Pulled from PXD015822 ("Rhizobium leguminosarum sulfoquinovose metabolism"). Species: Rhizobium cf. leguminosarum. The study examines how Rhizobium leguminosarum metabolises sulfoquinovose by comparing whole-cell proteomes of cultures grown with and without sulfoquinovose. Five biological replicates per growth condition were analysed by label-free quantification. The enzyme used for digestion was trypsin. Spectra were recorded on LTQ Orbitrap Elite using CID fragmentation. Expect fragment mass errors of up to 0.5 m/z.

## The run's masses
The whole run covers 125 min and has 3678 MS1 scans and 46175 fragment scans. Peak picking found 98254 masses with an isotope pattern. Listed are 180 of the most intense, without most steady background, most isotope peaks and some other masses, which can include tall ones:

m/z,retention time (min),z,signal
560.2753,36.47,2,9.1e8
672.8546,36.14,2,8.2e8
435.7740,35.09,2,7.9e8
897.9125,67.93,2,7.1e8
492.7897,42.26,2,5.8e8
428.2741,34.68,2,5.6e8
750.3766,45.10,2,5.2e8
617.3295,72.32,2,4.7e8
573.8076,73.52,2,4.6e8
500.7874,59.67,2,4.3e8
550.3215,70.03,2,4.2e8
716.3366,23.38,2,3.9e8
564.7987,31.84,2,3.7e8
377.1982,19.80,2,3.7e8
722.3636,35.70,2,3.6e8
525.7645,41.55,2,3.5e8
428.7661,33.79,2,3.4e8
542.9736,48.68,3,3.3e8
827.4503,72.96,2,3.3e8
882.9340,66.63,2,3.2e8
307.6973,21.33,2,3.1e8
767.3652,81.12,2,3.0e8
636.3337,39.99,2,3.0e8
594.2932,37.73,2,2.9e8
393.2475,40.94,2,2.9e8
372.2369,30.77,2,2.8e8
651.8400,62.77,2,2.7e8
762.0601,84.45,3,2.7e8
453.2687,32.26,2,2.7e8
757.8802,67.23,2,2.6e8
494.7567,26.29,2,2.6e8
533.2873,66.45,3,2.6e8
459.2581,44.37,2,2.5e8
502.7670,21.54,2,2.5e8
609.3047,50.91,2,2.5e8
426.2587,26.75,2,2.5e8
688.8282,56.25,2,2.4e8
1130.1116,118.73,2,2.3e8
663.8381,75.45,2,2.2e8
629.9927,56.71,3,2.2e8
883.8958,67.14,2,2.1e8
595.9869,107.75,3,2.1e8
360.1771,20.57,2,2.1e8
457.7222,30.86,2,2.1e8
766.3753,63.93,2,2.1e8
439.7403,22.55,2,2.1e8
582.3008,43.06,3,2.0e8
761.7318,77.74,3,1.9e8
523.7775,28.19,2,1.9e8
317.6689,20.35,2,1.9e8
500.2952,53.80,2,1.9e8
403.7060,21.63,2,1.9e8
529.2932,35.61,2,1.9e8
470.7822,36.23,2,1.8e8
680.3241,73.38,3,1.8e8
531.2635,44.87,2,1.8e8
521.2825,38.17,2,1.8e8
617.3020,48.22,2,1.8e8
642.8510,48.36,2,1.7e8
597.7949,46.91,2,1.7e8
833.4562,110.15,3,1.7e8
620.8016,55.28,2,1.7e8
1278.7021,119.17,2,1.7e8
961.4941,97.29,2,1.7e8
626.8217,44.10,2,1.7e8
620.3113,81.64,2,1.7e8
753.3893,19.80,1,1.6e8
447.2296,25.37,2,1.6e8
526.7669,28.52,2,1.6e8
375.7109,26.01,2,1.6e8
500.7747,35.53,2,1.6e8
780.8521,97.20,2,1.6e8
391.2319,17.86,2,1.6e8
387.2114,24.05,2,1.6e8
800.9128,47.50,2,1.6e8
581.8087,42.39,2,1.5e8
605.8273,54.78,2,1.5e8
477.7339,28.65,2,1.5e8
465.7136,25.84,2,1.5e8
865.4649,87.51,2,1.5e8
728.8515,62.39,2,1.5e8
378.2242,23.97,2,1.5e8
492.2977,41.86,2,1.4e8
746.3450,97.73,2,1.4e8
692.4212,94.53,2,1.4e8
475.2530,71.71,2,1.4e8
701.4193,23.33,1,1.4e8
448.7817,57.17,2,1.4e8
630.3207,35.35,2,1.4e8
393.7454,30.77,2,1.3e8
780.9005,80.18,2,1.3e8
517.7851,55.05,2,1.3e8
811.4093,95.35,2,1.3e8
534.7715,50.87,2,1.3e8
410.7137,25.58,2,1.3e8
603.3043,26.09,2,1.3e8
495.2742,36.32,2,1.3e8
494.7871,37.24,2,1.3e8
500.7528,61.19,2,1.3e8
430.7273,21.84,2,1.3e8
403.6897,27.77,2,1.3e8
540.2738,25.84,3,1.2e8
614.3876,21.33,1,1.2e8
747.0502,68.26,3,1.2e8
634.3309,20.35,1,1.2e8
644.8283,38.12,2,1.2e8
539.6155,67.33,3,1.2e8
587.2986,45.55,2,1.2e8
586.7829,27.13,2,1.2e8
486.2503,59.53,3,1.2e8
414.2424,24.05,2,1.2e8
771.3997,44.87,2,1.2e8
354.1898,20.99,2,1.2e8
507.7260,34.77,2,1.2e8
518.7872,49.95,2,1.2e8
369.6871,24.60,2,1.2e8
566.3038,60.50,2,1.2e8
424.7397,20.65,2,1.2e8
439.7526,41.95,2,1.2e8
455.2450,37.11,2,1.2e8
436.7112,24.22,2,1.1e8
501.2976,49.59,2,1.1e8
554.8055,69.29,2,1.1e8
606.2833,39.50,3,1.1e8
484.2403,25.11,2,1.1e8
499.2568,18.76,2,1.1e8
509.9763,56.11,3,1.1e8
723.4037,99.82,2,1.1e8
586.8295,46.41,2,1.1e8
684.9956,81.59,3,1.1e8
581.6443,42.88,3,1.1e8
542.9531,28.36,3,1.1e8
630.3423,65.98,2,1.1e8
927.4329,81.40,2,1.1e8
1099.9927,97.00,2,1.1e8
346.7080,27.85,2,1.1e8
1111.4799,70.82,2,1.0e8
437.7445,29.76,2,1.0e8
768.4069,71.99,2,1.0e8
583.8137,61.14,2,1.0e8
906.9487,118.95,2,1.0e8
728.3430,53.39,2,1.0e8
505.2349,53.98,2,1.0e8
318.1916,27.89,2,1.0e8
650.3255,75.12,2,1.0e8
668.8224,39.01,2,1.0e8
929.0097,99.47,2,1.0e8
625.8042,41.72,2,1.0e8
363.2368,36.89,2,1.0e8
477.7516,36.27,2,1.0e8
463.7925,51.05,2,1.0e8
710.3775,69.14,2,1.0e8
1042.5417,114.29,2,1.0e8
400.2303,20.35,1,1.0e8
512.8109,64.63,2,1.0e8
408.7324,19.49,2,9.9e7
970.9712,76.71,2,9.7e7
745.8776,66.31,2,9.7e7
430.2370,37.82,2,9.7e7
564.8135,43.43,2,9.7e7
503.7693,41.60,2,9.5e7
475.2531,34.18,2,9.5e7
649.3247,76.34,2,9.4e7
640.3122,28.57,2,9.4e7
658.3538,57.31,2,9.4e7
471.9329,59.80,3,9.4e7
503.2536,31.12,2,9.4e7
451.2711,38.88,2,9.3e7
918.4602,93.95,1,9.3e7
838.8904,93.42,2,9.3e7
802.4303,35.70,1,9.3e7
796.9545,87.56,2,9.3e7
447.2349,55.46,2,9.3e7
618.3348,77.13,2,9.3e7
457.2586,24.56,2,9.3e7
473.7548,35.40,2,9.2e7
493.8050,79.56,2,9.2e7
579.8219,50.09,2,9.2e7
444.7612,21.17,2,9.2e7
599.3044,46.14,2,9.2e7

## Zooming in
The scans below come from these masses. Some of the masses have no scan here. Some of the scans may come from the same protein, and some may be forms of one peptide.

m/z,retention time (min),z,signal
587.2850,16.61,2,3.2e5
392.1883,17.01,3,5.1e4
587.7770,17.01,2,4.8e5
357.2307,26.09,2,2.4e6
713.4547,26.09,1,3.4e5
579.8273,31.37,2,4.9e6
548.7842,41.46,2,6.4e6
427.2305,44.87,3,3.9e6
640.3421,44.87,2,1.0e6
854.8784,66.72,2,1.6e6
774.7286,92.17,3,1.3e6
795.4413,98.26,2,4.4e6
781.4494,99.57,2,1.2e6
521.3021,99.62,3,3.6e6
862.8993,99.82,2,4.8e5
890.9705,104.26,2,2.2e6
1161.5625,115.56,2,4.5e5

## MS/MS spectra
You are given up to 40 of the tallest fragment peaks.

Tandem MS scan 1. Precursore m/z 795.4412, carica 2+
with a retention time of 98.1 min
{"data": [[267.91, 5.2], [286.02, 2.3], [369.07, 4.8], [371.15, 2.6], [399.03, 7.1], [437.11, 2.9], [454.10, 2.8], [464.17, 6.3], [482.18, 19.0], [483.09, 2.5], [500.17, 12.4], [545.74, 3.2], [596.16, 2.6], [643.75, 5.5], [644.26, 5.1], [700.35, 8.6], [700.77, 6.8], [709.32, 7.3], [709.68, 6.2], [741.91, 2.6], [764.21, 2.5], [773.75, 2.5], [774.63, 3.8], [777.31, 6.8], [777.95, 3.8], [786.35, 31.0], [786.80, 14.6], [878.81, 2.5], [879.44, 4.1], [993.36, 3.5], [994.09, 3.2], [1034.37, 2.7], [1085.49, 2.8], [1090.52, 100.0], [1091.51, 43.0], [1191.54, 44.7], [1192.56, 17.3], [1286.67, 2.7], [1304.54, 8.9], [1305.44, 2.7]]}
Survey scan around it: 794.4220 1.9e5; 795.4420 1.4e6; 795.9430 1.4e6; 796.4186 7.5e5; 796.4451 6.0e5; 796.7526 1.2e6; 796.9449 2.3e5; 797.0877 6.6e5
Peaks accounted for:
993.36 → y_9
1090.52 → y_10 +P
545.74 → y_10(2+)
1191.54 → y_11 +T
596.16 → y_11(2+)
1304.54 → y_12 +L
709.32 → y_13(2+) +I
286.02 → b_3 +ATI
399.03 → b_4 +L
500.17 → b_5 +T
1286.67 → y_12-18
643.75 → y_12-18(2+)
700.35 → y_13-18(2+)
267.91 → b_3-18
482.18 → b_5-18
1085.49 → b_10-18
371.15 → a_4
786.35 → precursor-18(2+)
483.09 → b_5-18 M+1
1091.51 → y_10 M+1
1192.56 → y_11 M+1
1305.44 → y_12 M+1
Interpretation: ATILTPDDYLGGILK
How sure: fairly high, 90%
Other contenders: none

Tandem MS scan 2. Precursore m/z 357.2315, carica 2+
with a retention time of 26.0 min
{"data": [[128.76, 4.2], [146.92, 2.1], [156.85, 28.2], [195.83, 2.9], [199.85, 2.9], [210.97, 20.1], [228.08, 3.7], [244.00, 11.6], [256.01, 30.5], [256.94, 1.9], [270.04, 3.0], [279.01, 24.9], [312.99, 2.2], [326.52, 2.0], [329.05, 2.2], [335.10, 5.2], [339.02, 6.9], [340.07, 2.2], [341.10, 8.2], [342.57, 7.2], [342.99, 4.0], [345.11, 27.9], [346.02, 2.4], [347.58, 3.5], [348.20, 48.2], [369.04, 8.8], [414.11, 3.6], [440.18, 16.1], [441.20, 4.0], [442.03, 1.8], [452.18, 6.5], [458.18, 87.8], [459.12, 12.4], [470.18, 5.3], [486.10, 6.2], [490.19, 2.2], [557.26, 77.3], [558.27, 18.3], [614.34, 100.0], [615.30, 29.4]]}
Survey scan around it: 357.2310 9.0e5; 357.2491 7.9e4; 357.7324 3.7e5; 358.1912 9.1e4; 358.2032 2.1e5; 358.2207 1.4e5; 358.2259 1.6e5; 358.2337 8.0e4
Peaks accounted for:
146.92 → y_1 +K
244.00 → y_2 +P
345.11 → y_3 +T
458.18 → y_4 +L
557.26 → y_5 +V
279.01 → y_5(2+)
614.34 → y_6 +G
156.85 → b_2 +VG
256.01 → b_3 +V
369.04 → b_4 +L
470.18 → b_5 +T
440.18 → y_4-18
452.18 → b_5-18
228.08 → a_3
341.10 → a_4
348.20 → precursor-18(2+)
459.12 → y_4 M+1
558.27 → y_5 M+1
615.30 → y_6 M+1
Interpretation: VGVLTPK
How sure: high, 99%
Other contenders: none

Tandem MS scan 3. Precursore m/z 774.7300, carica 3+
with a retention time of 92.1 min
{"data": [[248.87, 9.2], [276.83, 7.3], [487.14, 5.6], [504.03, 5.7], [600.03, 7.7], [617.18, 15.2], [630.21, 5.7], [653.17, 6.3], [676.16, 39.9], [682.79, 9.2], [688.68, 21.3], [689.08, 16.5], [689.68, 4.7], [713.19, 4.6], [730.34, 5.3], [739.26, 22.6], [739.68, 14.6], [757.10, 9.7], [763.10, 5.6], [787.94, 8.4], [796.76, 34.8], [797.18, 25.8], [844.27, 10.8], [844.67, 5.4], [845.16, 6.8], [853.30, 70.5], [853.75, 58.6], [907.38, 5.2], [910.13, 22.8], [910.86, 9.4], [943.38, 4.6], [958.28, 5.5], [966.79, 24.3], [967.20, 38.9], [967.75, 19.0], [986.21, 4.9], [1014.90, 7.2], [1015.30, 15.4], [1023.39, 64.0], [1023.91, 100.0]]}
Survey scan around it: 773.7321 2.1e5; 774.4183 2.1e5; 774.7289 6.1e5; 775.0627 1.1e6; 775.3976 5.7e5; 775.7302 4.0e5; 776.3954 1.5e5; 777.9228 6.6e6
Peaks accounted for:
653.17 → y_5
688.68 → y_12(2+)
739.26 → y_13(2+) +T
796.76 → y_14(2+) +D
853.30 → y_15(2+) +I
910.13 → y_16(2+) +L
967.20 → y_17(2+) +N
1023.91 → y_18(2+) +L
682.79 → y_18(3+)
617.18 → b_5
787.94 → y_14-18(2+)
Interpretation: YILNLIDTPGHVDFAYEVSR
How sure: fairly high, 90%
Other contenders: none

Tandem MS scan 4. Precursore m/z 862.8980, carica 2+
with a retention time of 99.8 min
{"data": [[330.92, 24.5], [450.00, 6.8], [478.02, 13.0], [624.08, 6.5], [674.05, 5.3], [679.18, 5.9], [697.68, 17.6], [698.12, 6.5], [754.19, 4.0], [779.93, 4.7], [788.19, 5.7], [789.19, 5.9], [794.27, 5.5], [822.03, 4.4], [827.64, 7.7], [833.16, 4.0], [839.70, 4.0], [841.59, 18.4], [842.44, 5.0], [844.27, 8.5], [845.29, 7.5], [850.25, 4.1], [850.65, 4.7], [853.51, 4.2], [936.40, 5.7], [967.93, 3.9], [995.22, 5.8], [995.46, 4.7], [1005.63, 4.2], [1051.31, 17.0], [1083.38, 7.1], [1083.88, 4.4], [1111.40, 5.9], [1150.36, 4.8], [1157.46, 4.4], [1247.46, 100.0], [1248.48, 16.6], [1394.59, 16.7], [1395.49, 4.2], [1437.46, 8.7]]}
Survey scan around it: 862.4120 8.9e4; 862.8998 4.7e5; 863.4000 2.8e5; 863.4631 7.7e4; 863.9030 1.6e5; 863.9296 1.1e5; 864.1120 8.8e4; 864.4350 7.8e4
Peaks accounted for:
679.18 → y_5
794.27 → y_6 +D
936.40 → y_8 +AA
1051.31 → y_9 +D
1150.36 → y_10 +V
1247.46 → y_11 +P
624.08 → y_11(2+)
1394.59 → y_12 +F
697.68 → y_12(2+)
754.19 → y_13(2+) +L
330.92 → b_3 +C(cam)GL
478.02 → b_4 +F
674.05 → b_6 +PV
789.19 → b_7 +D
1437.46 → b_13
450.00 → a_4
1248.48 → y_11 M+1
1395.49 → y_12 M+1
Interpretation: C(cam)GLFPVDAADFEDLR
How sure: high, 99%
Other contenders: none

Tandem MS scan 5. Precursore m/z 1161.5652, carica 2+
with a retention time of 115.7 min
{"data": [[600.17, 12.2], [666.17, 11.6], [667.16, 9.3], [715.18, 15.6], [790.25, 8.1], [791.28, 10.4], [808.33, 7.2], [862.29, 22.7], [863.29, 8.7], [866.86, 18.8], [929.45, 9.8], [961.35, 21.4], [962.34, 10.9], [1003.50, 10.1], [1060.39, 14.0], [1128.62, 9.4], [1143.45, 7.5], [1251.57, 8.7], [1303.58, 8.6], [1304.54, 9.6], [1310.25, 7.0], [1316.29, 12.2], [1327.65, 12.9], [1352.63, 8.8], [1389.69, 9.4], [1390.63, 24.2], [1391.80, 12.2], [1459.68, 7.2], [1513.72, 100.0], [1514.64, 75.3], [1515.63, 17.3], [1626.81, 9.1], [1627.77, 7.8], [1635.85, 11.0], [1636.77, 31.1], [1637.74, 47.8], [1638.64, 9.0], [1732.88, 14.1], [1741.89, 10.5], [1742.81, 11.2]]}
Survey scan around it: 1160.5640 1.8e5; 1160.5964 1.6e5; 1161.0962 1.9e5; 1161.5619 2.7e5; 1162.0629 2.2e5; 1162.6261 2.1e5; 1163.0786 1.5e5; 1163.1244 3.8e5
Peaks accounted for:
600.17 → y_4
715.18 → y_5 +D
862.29 → y_6 +F
961.35 → y_7 +V
1060.39 → y_8 +V
1303.58 → y_10 +NE
1513.72 → y_12 +PL
1626.81 → y_13 +L
1741.89 → y_14 +D
1003.50 → y_16(2+) +TY
808.33 → b_7
1459.68 → b_13
790.25 → b_7-18
791.28 → b_7-17
863.29 → y_6 M+1
962.34 → y_7 M+1
1514.64 → y_12 M+1
1627.77 → y_13 M+1
1742.81 → y_14 M+1
Interpretation: AMLTYDLPLNEVVFDFYDR at M+1
How sure: high, 99%
Other contenders: none

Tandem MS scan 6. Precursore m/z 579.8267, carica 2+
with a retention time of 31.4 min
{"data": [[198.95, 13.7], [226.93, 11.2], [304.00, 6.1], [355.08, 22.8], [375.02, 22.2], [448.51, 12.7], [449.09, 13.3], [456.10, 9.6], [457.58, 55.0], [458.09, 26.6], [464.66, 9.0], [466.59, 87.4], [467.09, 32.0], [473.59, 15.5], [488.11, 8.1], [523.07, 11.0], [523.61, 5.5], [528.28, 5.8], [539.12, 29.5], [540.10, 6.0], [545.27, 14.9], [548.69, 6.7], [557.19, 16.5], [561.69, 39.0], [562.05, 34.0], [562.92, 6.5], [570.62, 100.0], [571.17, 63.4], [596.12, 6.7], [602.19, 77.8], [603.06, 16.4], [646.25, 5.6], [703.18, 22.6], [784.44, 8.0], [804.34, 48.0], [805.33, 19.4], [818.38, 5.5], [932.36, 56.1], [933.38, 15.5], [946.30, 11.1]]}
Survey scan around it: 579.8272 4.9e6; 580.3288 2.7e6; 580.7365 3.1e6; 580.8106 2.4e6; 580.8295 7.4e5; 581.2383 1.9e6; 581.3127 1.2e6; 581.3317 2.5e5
Peaks accounted for:
304.00 → y_2 +ER
375.02 → y_3 +A
488.11 → y_4 +L
545.27 → y_5 +G
602.19 → y_6 +G
703.18 → y_7 +T
804.34 → y_8 +T
932.36 → y_9 +Q
466.59 → y_9(2+)
523.07 → y_10(2+) +I
226.93 → b_2 +LI
355.08 → b_3 +Q
456.10 → b_4 +T
557.19 → b_5 +T
784.44 → b_8 +GGL
528.28 → y_5-17
539.12 → b_5-18
596.12 → b_6-18
198.95 → a_2
570.62 → precursor-18(2+)
603.06 → y_6 M+1
805.33 → y_8 M+1
933.38 → y_9 M+1
Interpretation: LIQTTGGLAER
How sure: high, 99%
Other contenders: none

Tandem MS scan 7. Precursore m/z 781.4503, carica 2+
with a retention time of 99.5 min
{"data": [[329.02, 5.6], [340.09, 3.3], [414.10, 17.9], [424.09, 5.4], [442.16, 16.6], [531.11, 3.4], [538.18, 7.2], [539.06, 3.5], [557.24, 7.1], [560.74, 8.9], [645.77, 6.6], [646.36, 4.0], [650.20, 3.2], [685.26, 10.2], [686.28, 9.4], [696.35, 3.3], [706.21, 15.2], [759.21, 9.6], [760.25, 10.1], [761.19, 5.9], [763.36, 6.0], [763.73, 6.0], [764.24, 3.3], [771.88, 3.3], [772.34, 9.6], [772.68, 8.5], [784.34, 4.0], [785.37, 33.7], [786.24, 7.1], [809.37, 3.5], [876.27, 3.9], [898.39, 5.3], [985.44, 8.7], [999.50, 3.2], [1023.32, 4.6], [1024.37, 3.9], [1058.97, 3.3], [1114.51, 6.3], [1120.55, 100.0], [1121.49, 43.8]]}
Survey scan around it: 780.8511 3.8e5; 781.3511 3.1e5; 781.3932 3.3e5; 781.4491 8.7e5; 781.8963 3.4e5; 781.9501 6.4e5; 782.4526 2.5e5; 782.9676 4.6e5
Peaks accounted for:
696.35 → y_6
809.37 → y_7 +L
1120.55 → y_10 +PDV
560.74 → y_10(2+)
645.77 → y_12(2+) +GI
329.02 → b_4
442.16 → b_5 +I
424.09 → b_5-18
414.10 → a_5
772.34 → precursor-18(2+)
1121.49 → y_10 M+1
Interpretation: TGLGIPDVLEAIVHK
How sure: fairly high, 90%
Other contenders: none

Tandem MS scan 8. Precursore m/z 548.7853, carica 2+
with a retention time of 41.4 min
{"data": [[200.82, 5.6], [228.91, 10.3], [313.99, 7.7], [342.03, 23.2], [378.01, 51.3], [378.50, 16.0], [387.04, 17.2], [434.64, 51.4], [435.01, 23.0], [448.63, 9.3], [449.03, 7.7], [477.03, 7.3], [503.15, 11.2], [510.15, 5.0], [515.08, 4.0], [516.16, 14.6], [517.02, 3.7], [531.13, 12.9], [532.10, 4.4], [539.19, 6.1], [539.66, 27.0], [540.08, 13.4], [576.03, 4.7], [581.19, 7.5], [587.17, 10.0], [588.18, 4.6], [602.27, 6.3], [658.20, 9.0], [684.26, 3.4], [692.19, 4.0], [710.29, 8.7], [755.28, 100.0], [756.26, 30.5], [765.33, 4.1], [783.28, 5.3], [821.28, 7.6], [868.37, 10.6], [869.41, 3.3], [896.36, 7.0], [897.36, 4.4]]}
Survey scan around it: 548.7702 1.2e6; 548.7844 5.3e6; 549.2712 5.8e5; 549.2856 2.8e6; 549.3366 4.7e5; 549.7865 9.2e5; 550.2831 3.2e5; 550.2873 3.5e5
Peaks accounted for:
387.04 → y_3 +PDR
516.16 → y_4 +E
587.17 → y_5 +A
658.20 → y_6 +A
755.28 → y_7 +P
378.01 → y_7(2+)
868.37 → y_8 +L
434.64 → y_8(2+)
228.91 → b_2 +ID
342.03 → b_3 +L
510.15 → b_5 +PA
581.19 → b_6 +A
710.29 → b_7 +E
692.19 → b_7-18
313.99 → a_3
539.66 → precursor-18(2+)
517.02 → y_4 M+1
588.18 → y_5 M+1
756.26 → y_7 M+1
869.41 → y_8 M+1
Interpretation: IDLPAAEPDR
How sure: high, 99%
Other contenders: none

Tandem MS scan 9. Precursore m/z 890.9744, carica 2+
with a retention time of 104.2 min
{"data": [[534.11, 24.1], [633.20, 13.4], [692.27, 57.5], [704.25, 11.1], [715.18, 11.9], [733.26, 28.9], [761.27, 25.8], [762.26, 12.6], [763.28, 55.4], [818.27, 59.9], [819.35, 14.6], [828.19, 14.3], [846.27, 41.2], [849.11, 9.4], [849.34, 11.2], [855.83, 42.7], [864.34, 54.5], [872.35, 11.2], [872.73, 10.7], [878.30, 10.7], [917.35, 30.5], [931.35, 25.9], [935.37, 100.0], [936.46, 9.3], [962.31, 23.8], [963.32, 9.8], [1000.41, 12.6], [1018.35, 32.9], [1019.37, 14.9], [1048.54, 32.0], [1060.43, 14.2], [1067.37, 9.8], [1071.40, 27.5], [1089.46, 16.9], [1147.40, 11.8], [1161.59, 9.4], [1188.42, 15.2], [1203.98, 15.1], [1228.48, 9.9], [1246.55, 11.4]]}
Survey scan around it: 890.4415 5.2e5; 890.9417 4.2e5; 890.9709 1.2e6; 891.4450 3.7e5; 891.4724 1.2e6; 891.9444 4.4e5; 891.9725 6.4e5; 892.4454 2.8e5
Peaks accounted for:
692.27 → y_6
763.28 → y_7 +A
864.34 → y_8 +T
935.37 → y_9 +A
1048.54 → y_10 +I
1161.59 → y_11 +L
733.26 → b_6
846.27 → b_7 +I
917.35 → b_8 +A
1018.35 → b_9 +T
1089.46 → b_10 +A
715.18 → b_6-18
1000.41 → b_9-18
1071.40 → b_10-18
818.27 → a_7
936.46 → y_9 M+1
1019.37 → b_9 M+1
Interpretation: EFDLDLIATAPSVVYK
How sure: fairly high, 90%
Other contenders: none

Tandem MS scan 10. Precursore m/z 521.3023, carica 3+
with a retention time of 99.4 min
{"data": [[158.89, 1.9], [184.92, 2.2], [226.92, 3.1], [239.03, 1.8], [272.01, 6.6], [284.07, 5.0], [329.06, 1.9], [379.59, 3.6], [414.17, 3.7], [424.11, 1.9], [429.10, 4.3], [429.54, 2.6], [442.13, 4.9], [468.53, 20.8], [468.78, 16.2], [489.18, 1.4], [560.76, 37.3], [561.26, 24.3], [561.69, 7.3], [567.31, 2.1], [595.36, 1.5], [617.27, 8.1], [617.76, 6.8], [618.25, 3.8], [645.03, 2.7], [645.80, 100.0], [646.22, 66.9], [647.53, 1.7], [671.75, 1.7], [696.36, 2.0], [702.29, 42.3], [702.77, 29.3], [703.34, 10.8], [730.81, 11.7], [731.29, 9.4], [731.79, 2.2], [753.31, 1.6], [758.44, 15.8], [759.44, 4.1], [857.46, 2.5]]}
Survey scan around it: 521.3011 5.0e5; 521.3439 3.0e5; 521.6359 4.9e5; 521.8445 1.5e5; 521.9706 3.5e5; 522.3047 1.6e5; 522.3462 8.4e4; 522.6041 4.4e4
Same neutral mass as scan 7, at another charge and at about the same time. Recurring here: scan 7's b_4, b_5, y_6, y_10(2+) and y_12(2+).
Peaks accounted for:
284.07 → y_2 +HK
567.31 → y_5 +AIV
696.36 → y_6 +E
560.76 → y_10(2+)
617.27 → y_11(2+) +I
645.80 → y_12(2+) +G
702.29 → y_13(2+) +L
468.53 → y_13(3+)
730.81 → y_14(2+) +G
272.01 → b_3 +TGL
329.06 → b_4 +G
442.13 → b_5 +I
753.31 → b_8 +PDV
414.17 → a_5
Interpretation: TGLGIPDVLEAIVHK
How sure: high, 99%
Other contenders: none

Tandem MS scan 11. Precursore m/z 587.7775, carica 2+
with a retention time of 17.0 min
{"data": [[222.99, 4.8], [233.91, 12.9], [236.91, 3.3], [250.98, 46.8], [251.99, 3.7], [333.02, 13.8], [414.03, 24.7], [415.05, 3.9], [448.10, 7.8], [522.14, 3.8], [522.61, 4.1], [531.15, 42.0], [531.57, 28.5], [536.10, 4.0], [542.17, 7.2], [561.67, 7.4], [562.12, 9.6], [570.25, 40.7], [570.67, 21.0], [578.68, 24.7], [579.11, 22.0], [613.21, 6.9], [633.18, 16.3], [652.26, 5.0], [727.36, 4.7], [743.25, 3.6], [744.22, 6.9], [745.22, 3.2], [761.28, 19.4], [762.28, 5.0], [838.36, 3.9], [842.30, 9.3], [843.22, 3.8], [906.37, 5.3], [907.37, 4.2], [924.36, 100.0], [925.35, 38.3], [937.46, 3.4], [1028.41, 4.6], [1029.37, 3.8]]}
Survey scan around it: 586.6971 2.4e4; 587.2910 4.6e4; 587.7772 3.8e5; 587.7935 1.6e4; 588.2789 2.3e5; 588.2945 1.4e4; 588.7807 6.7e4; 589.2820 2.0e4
Peaks accounted for:
333.02 → y_3 +GEK
448.10 → y_4 +N(deam)
562.12 → y_5 +N
633.18 → y_6 +A
761.28 → y_7 +Q
924.36 → y_8 +Y
531.15 → y_9(2+) +H
250.98 → b_2 +LH
414.03 → b_3 +Y
542.17 → b_4 +Q
613.21 → b_5 +A
727.36 → b_6 +N
842.30 → b_7 +N(deam)
1028.41 → b_9 +GE
743.25 → y_7-18
744.22 → y_7-17
906.37 → y_8-18
522.14 → y_9-18(2+)
222.99 → a_2
578.68 → precursor-18(2+)
415.05 → b_3 M+1
745.22 → y_7-17 M+1
762.28 → y_7 M+1
843.22 → b_7 M+1
925.35 → y_8 M+1
1029.37 → b_9 M+1
Interpretation: LHYQANN(deam)GEK
How sure: high, 99%
Other contenders: none

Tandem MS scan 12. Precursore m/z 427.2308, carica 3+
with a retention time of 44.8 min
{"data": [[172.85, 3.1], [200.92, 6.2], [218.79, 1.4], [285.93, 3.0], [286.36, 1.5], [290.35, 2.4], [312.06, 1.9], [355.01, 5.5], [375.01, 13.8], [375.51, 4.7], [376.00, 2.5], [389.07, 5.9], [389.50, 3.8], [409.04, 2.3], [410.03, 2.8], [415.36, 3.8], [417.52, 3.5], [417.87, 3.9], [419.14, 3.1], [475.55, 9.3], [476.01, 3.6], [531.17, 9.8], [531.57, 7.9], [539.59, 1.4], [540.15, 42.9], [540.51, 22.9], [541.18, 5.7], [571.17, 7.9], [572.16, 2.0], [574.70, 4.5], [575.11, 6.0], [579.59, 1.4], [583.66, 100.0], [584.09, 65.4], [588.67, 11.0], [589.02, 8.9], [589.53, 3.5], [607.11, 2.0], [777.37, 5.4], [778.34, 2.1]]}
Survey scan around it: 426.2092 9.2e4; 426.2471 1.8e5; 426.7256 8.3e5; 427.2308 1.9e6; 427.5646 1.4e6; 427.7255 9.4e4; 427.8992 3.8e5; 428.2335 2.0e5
Peaks accounted for:
419.14 → y_6(2+)
475.55 → y_7(2+) +I
540.15 → y_8(2+) +E
583.66 → y_9(2+) +S
531.17 → y_8-18(2+)
Interpretation: ISEIHEPWIR
How sure: high, 99%
Other contenders: none

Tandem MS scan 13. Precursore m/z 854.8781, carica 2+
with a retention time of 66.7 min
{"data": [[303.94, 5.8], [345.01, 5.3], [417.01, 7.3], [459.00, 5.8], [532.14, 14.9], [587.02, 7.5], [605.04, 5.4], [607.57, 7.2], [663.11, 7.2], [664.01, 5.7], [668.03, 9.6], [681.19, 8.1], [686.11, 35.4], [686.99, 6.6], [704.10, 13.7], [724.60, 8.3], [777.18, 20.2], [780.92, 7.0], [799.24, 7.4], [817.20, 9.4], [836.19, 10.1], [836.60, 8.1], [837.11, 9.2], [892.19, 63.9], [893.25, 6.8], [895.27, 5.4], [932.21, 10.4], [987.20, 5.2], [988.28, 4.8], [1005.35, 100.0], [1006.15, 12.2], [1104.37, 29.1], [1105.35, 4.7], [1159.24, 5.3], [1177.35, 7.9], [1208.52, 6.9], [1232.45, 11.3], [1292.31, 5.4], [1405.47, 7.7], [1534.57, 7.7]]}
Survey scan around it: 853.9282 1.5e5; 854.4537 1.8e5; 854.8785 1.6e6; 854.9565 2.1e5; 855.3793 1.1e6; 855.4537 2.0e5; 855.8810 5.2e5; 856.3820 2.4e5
Peaks accounted for:
303.94 → y_2 +ER
417.01 → y_3 +I
532.14 → y_4 +D
663.11 → y_5 +M
777.18 → y_6 +N
892.19 → y_7 +D
1005.35 → y_8 +L
1104.37 → y_9 +V
1232.45 → y_10 +Q
681.19 → y_11(2+) +E
724.60 → y_12(2+) +S
605.04 → b_5
704.10 → b_6 +V
817.20 → b_7 +L
932.21 → b_8 +D
1177.35 → b_10 +NM
1292.31 → b_11 +D
1405.47 → b_12 +I
1534.57 → b_13 +E
987.20 → y_8-18
459.00 → b_4-18
587.02 → b_5-18
686.11 → b_6-18
799.24 → b_7-18
1159.24 → b_10-18
893.25 → y_7 M+1
1105.35 → y_9 M+1
Interpretation: EMSEQVLDNMDIER
How sure: high, 99%
Other contenders: none

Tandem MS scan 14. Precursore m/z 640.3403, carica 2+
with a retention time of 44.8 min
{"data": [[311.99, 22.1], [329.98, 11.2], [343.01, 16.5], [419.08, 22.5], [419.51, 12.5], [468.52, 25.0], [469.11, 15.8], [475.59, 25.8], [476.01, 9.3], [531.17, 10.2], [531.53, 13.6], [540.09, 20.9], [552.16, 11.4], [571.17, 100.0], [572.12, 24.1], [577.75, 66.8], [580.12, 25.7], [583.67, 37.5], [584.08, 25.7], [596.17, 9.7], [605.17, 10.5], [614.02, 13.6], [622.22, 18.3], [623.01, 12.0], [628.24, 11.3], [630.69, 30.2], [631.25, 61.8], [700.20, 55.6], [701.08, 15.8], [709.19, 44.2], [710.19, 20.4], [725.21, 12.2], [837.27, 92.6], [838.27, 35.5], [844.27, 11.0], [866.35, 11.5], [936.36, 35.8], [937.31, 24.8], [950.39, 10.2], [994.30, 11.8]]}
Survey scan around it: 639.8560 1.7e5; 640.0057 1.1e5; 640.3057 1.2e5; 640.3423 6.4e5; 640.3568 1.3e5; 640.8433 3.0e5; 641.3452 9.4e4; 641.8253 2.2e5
The same neutral mass as scan 12, in a different charge state and at about the same time. The peaks in common include that scan's y_6(2+), y_7(2+), y_8(2+) and y_9(2+).
Peaks accounted for:
571.17 → y_4
700.20 → y_5 +E
837.27 → y_6 +H
419.08 → y_6(2+)
950.39 → y_7 +I
475.59 → y_7(2+)
540.09 → y_8(2+) +E
583.67 → y_9(2+) +S
329.98 → b_3 +ISE
580.12 → b_5 +IH
709.19 → b_6 +E
311.99 → b_3-18
552.16 → a_5
631.25 → precursor-18(2+)
572.12 → y_4 M+1
701.08 → y_5 M+1
710.19 → b_6 M+1
838.27 → y_6 M+1
Interpretation: ISEIHEPWIR
How sure: high, 99%
Other contenders: none

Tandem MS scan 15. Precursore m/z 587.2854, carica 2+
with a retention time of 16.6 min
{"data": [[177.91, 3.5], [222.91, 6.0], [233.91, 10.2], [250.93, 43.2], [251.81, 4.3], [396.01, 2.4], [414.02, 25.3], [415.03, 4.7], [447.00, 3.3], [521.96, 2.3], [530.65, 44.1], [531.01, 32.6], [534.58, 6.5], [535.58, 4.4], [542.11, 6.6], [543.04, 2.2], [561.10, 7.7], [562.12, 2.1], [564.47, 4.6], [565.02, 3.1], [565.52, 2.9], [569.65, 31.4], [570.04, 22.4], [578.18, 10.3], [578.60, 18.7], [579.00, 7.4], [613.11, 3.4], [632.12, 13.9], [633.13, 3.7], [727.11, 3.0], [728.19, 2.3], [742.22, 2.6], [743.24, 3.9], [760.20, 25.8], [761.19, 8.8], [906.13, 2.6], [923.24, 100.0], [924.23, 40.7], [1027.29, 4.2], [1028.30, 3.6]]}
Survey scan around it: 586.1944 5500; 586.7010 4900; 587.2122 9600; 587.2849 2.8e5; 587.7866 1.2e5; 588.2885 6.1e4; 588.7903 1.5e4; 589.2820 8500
Relative to scan 11, this peptide measures about 0.98 Da lighter. Recurring here: that scan's b_2, b_3, b_4, b_5 and b_6.
Peaks accounted for:
447.00 → y_4
561.10 → y_5 +N
632.12 → y_6 +A
760.20 → y_7 +Q
923.24 → y_8 +Y
530.65 → y_9(2+) +H
250.93 → b_2 +LH
414.02 → b_3 +Y
542.11 → b_4 +Q
613.11 → b_5 +A
727.11 → b_6 +N
1027.29 → b_9 +NGE
742.22 → y_7-18
743.24 → y_7-17
233.91 → b_2-17
396.01 → b_3-18
222.91 → a_2
578.18 → precursor-18(2+)
415.03 → b_3 M+1
562.12 → y_5 M+1
633.13 → y_6 M+1
761.19 → y_7 M+1
924.23 → y_8 M+1
Interpretation: LHYQANNGEK
How sure: high, 99%
Other contenders: none

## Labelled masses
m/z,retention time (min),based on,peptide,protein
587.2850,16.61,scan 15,LHYQANNGEK,lepA
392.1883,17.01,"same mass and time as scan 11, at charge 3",LHYQANN(deam)GEK,lepA
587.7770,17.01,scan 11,LHYQANN(deam)GEK,lepA
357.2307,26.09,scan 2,VGVLTPK,lepA
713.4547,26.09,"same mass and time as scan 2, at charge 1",VGVLTPK,lepA
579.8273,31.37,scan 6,LIQTTGGLAER,lepA
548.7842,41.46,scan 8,IDLPAAEPDR,lepA
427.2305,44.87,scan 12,ISEIHEPWIR,lepA
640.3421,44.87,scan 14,ISEIHEPWIR,lepA
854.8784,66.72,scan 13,EMSEQVLDNMDIER,lepA
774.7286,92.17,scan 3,YILNLIDTPGHVDFAYEVSR,lepA
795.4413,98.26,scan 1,ATILTPDDYLGGILK,lepA
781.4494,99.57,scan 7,TGLGIPDVLEAIVHK,a variant or close relative of lepA
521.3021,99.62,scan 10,TGLGIPDVLEAIVHK,a variant or close relative of lepA
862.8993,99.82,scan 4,C(cam)GLFPVDAADFEDLR,lepA
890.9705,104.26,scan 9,EFDLDLIATAPSVVYK,lepA
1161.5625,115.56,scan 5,AMLTYDLPLNEVVFDFYDR at M+1,lepA

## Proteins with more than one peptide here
- Scans 1, 2, 3, 4, 5, 6, 7, 8, 9, 10, 11, 12, 13, 14 and 15: 12 peptides of Elongation factor 4 (lepA, B5ZXQ5, Rhizobium leguminosarum) or of its close relatives.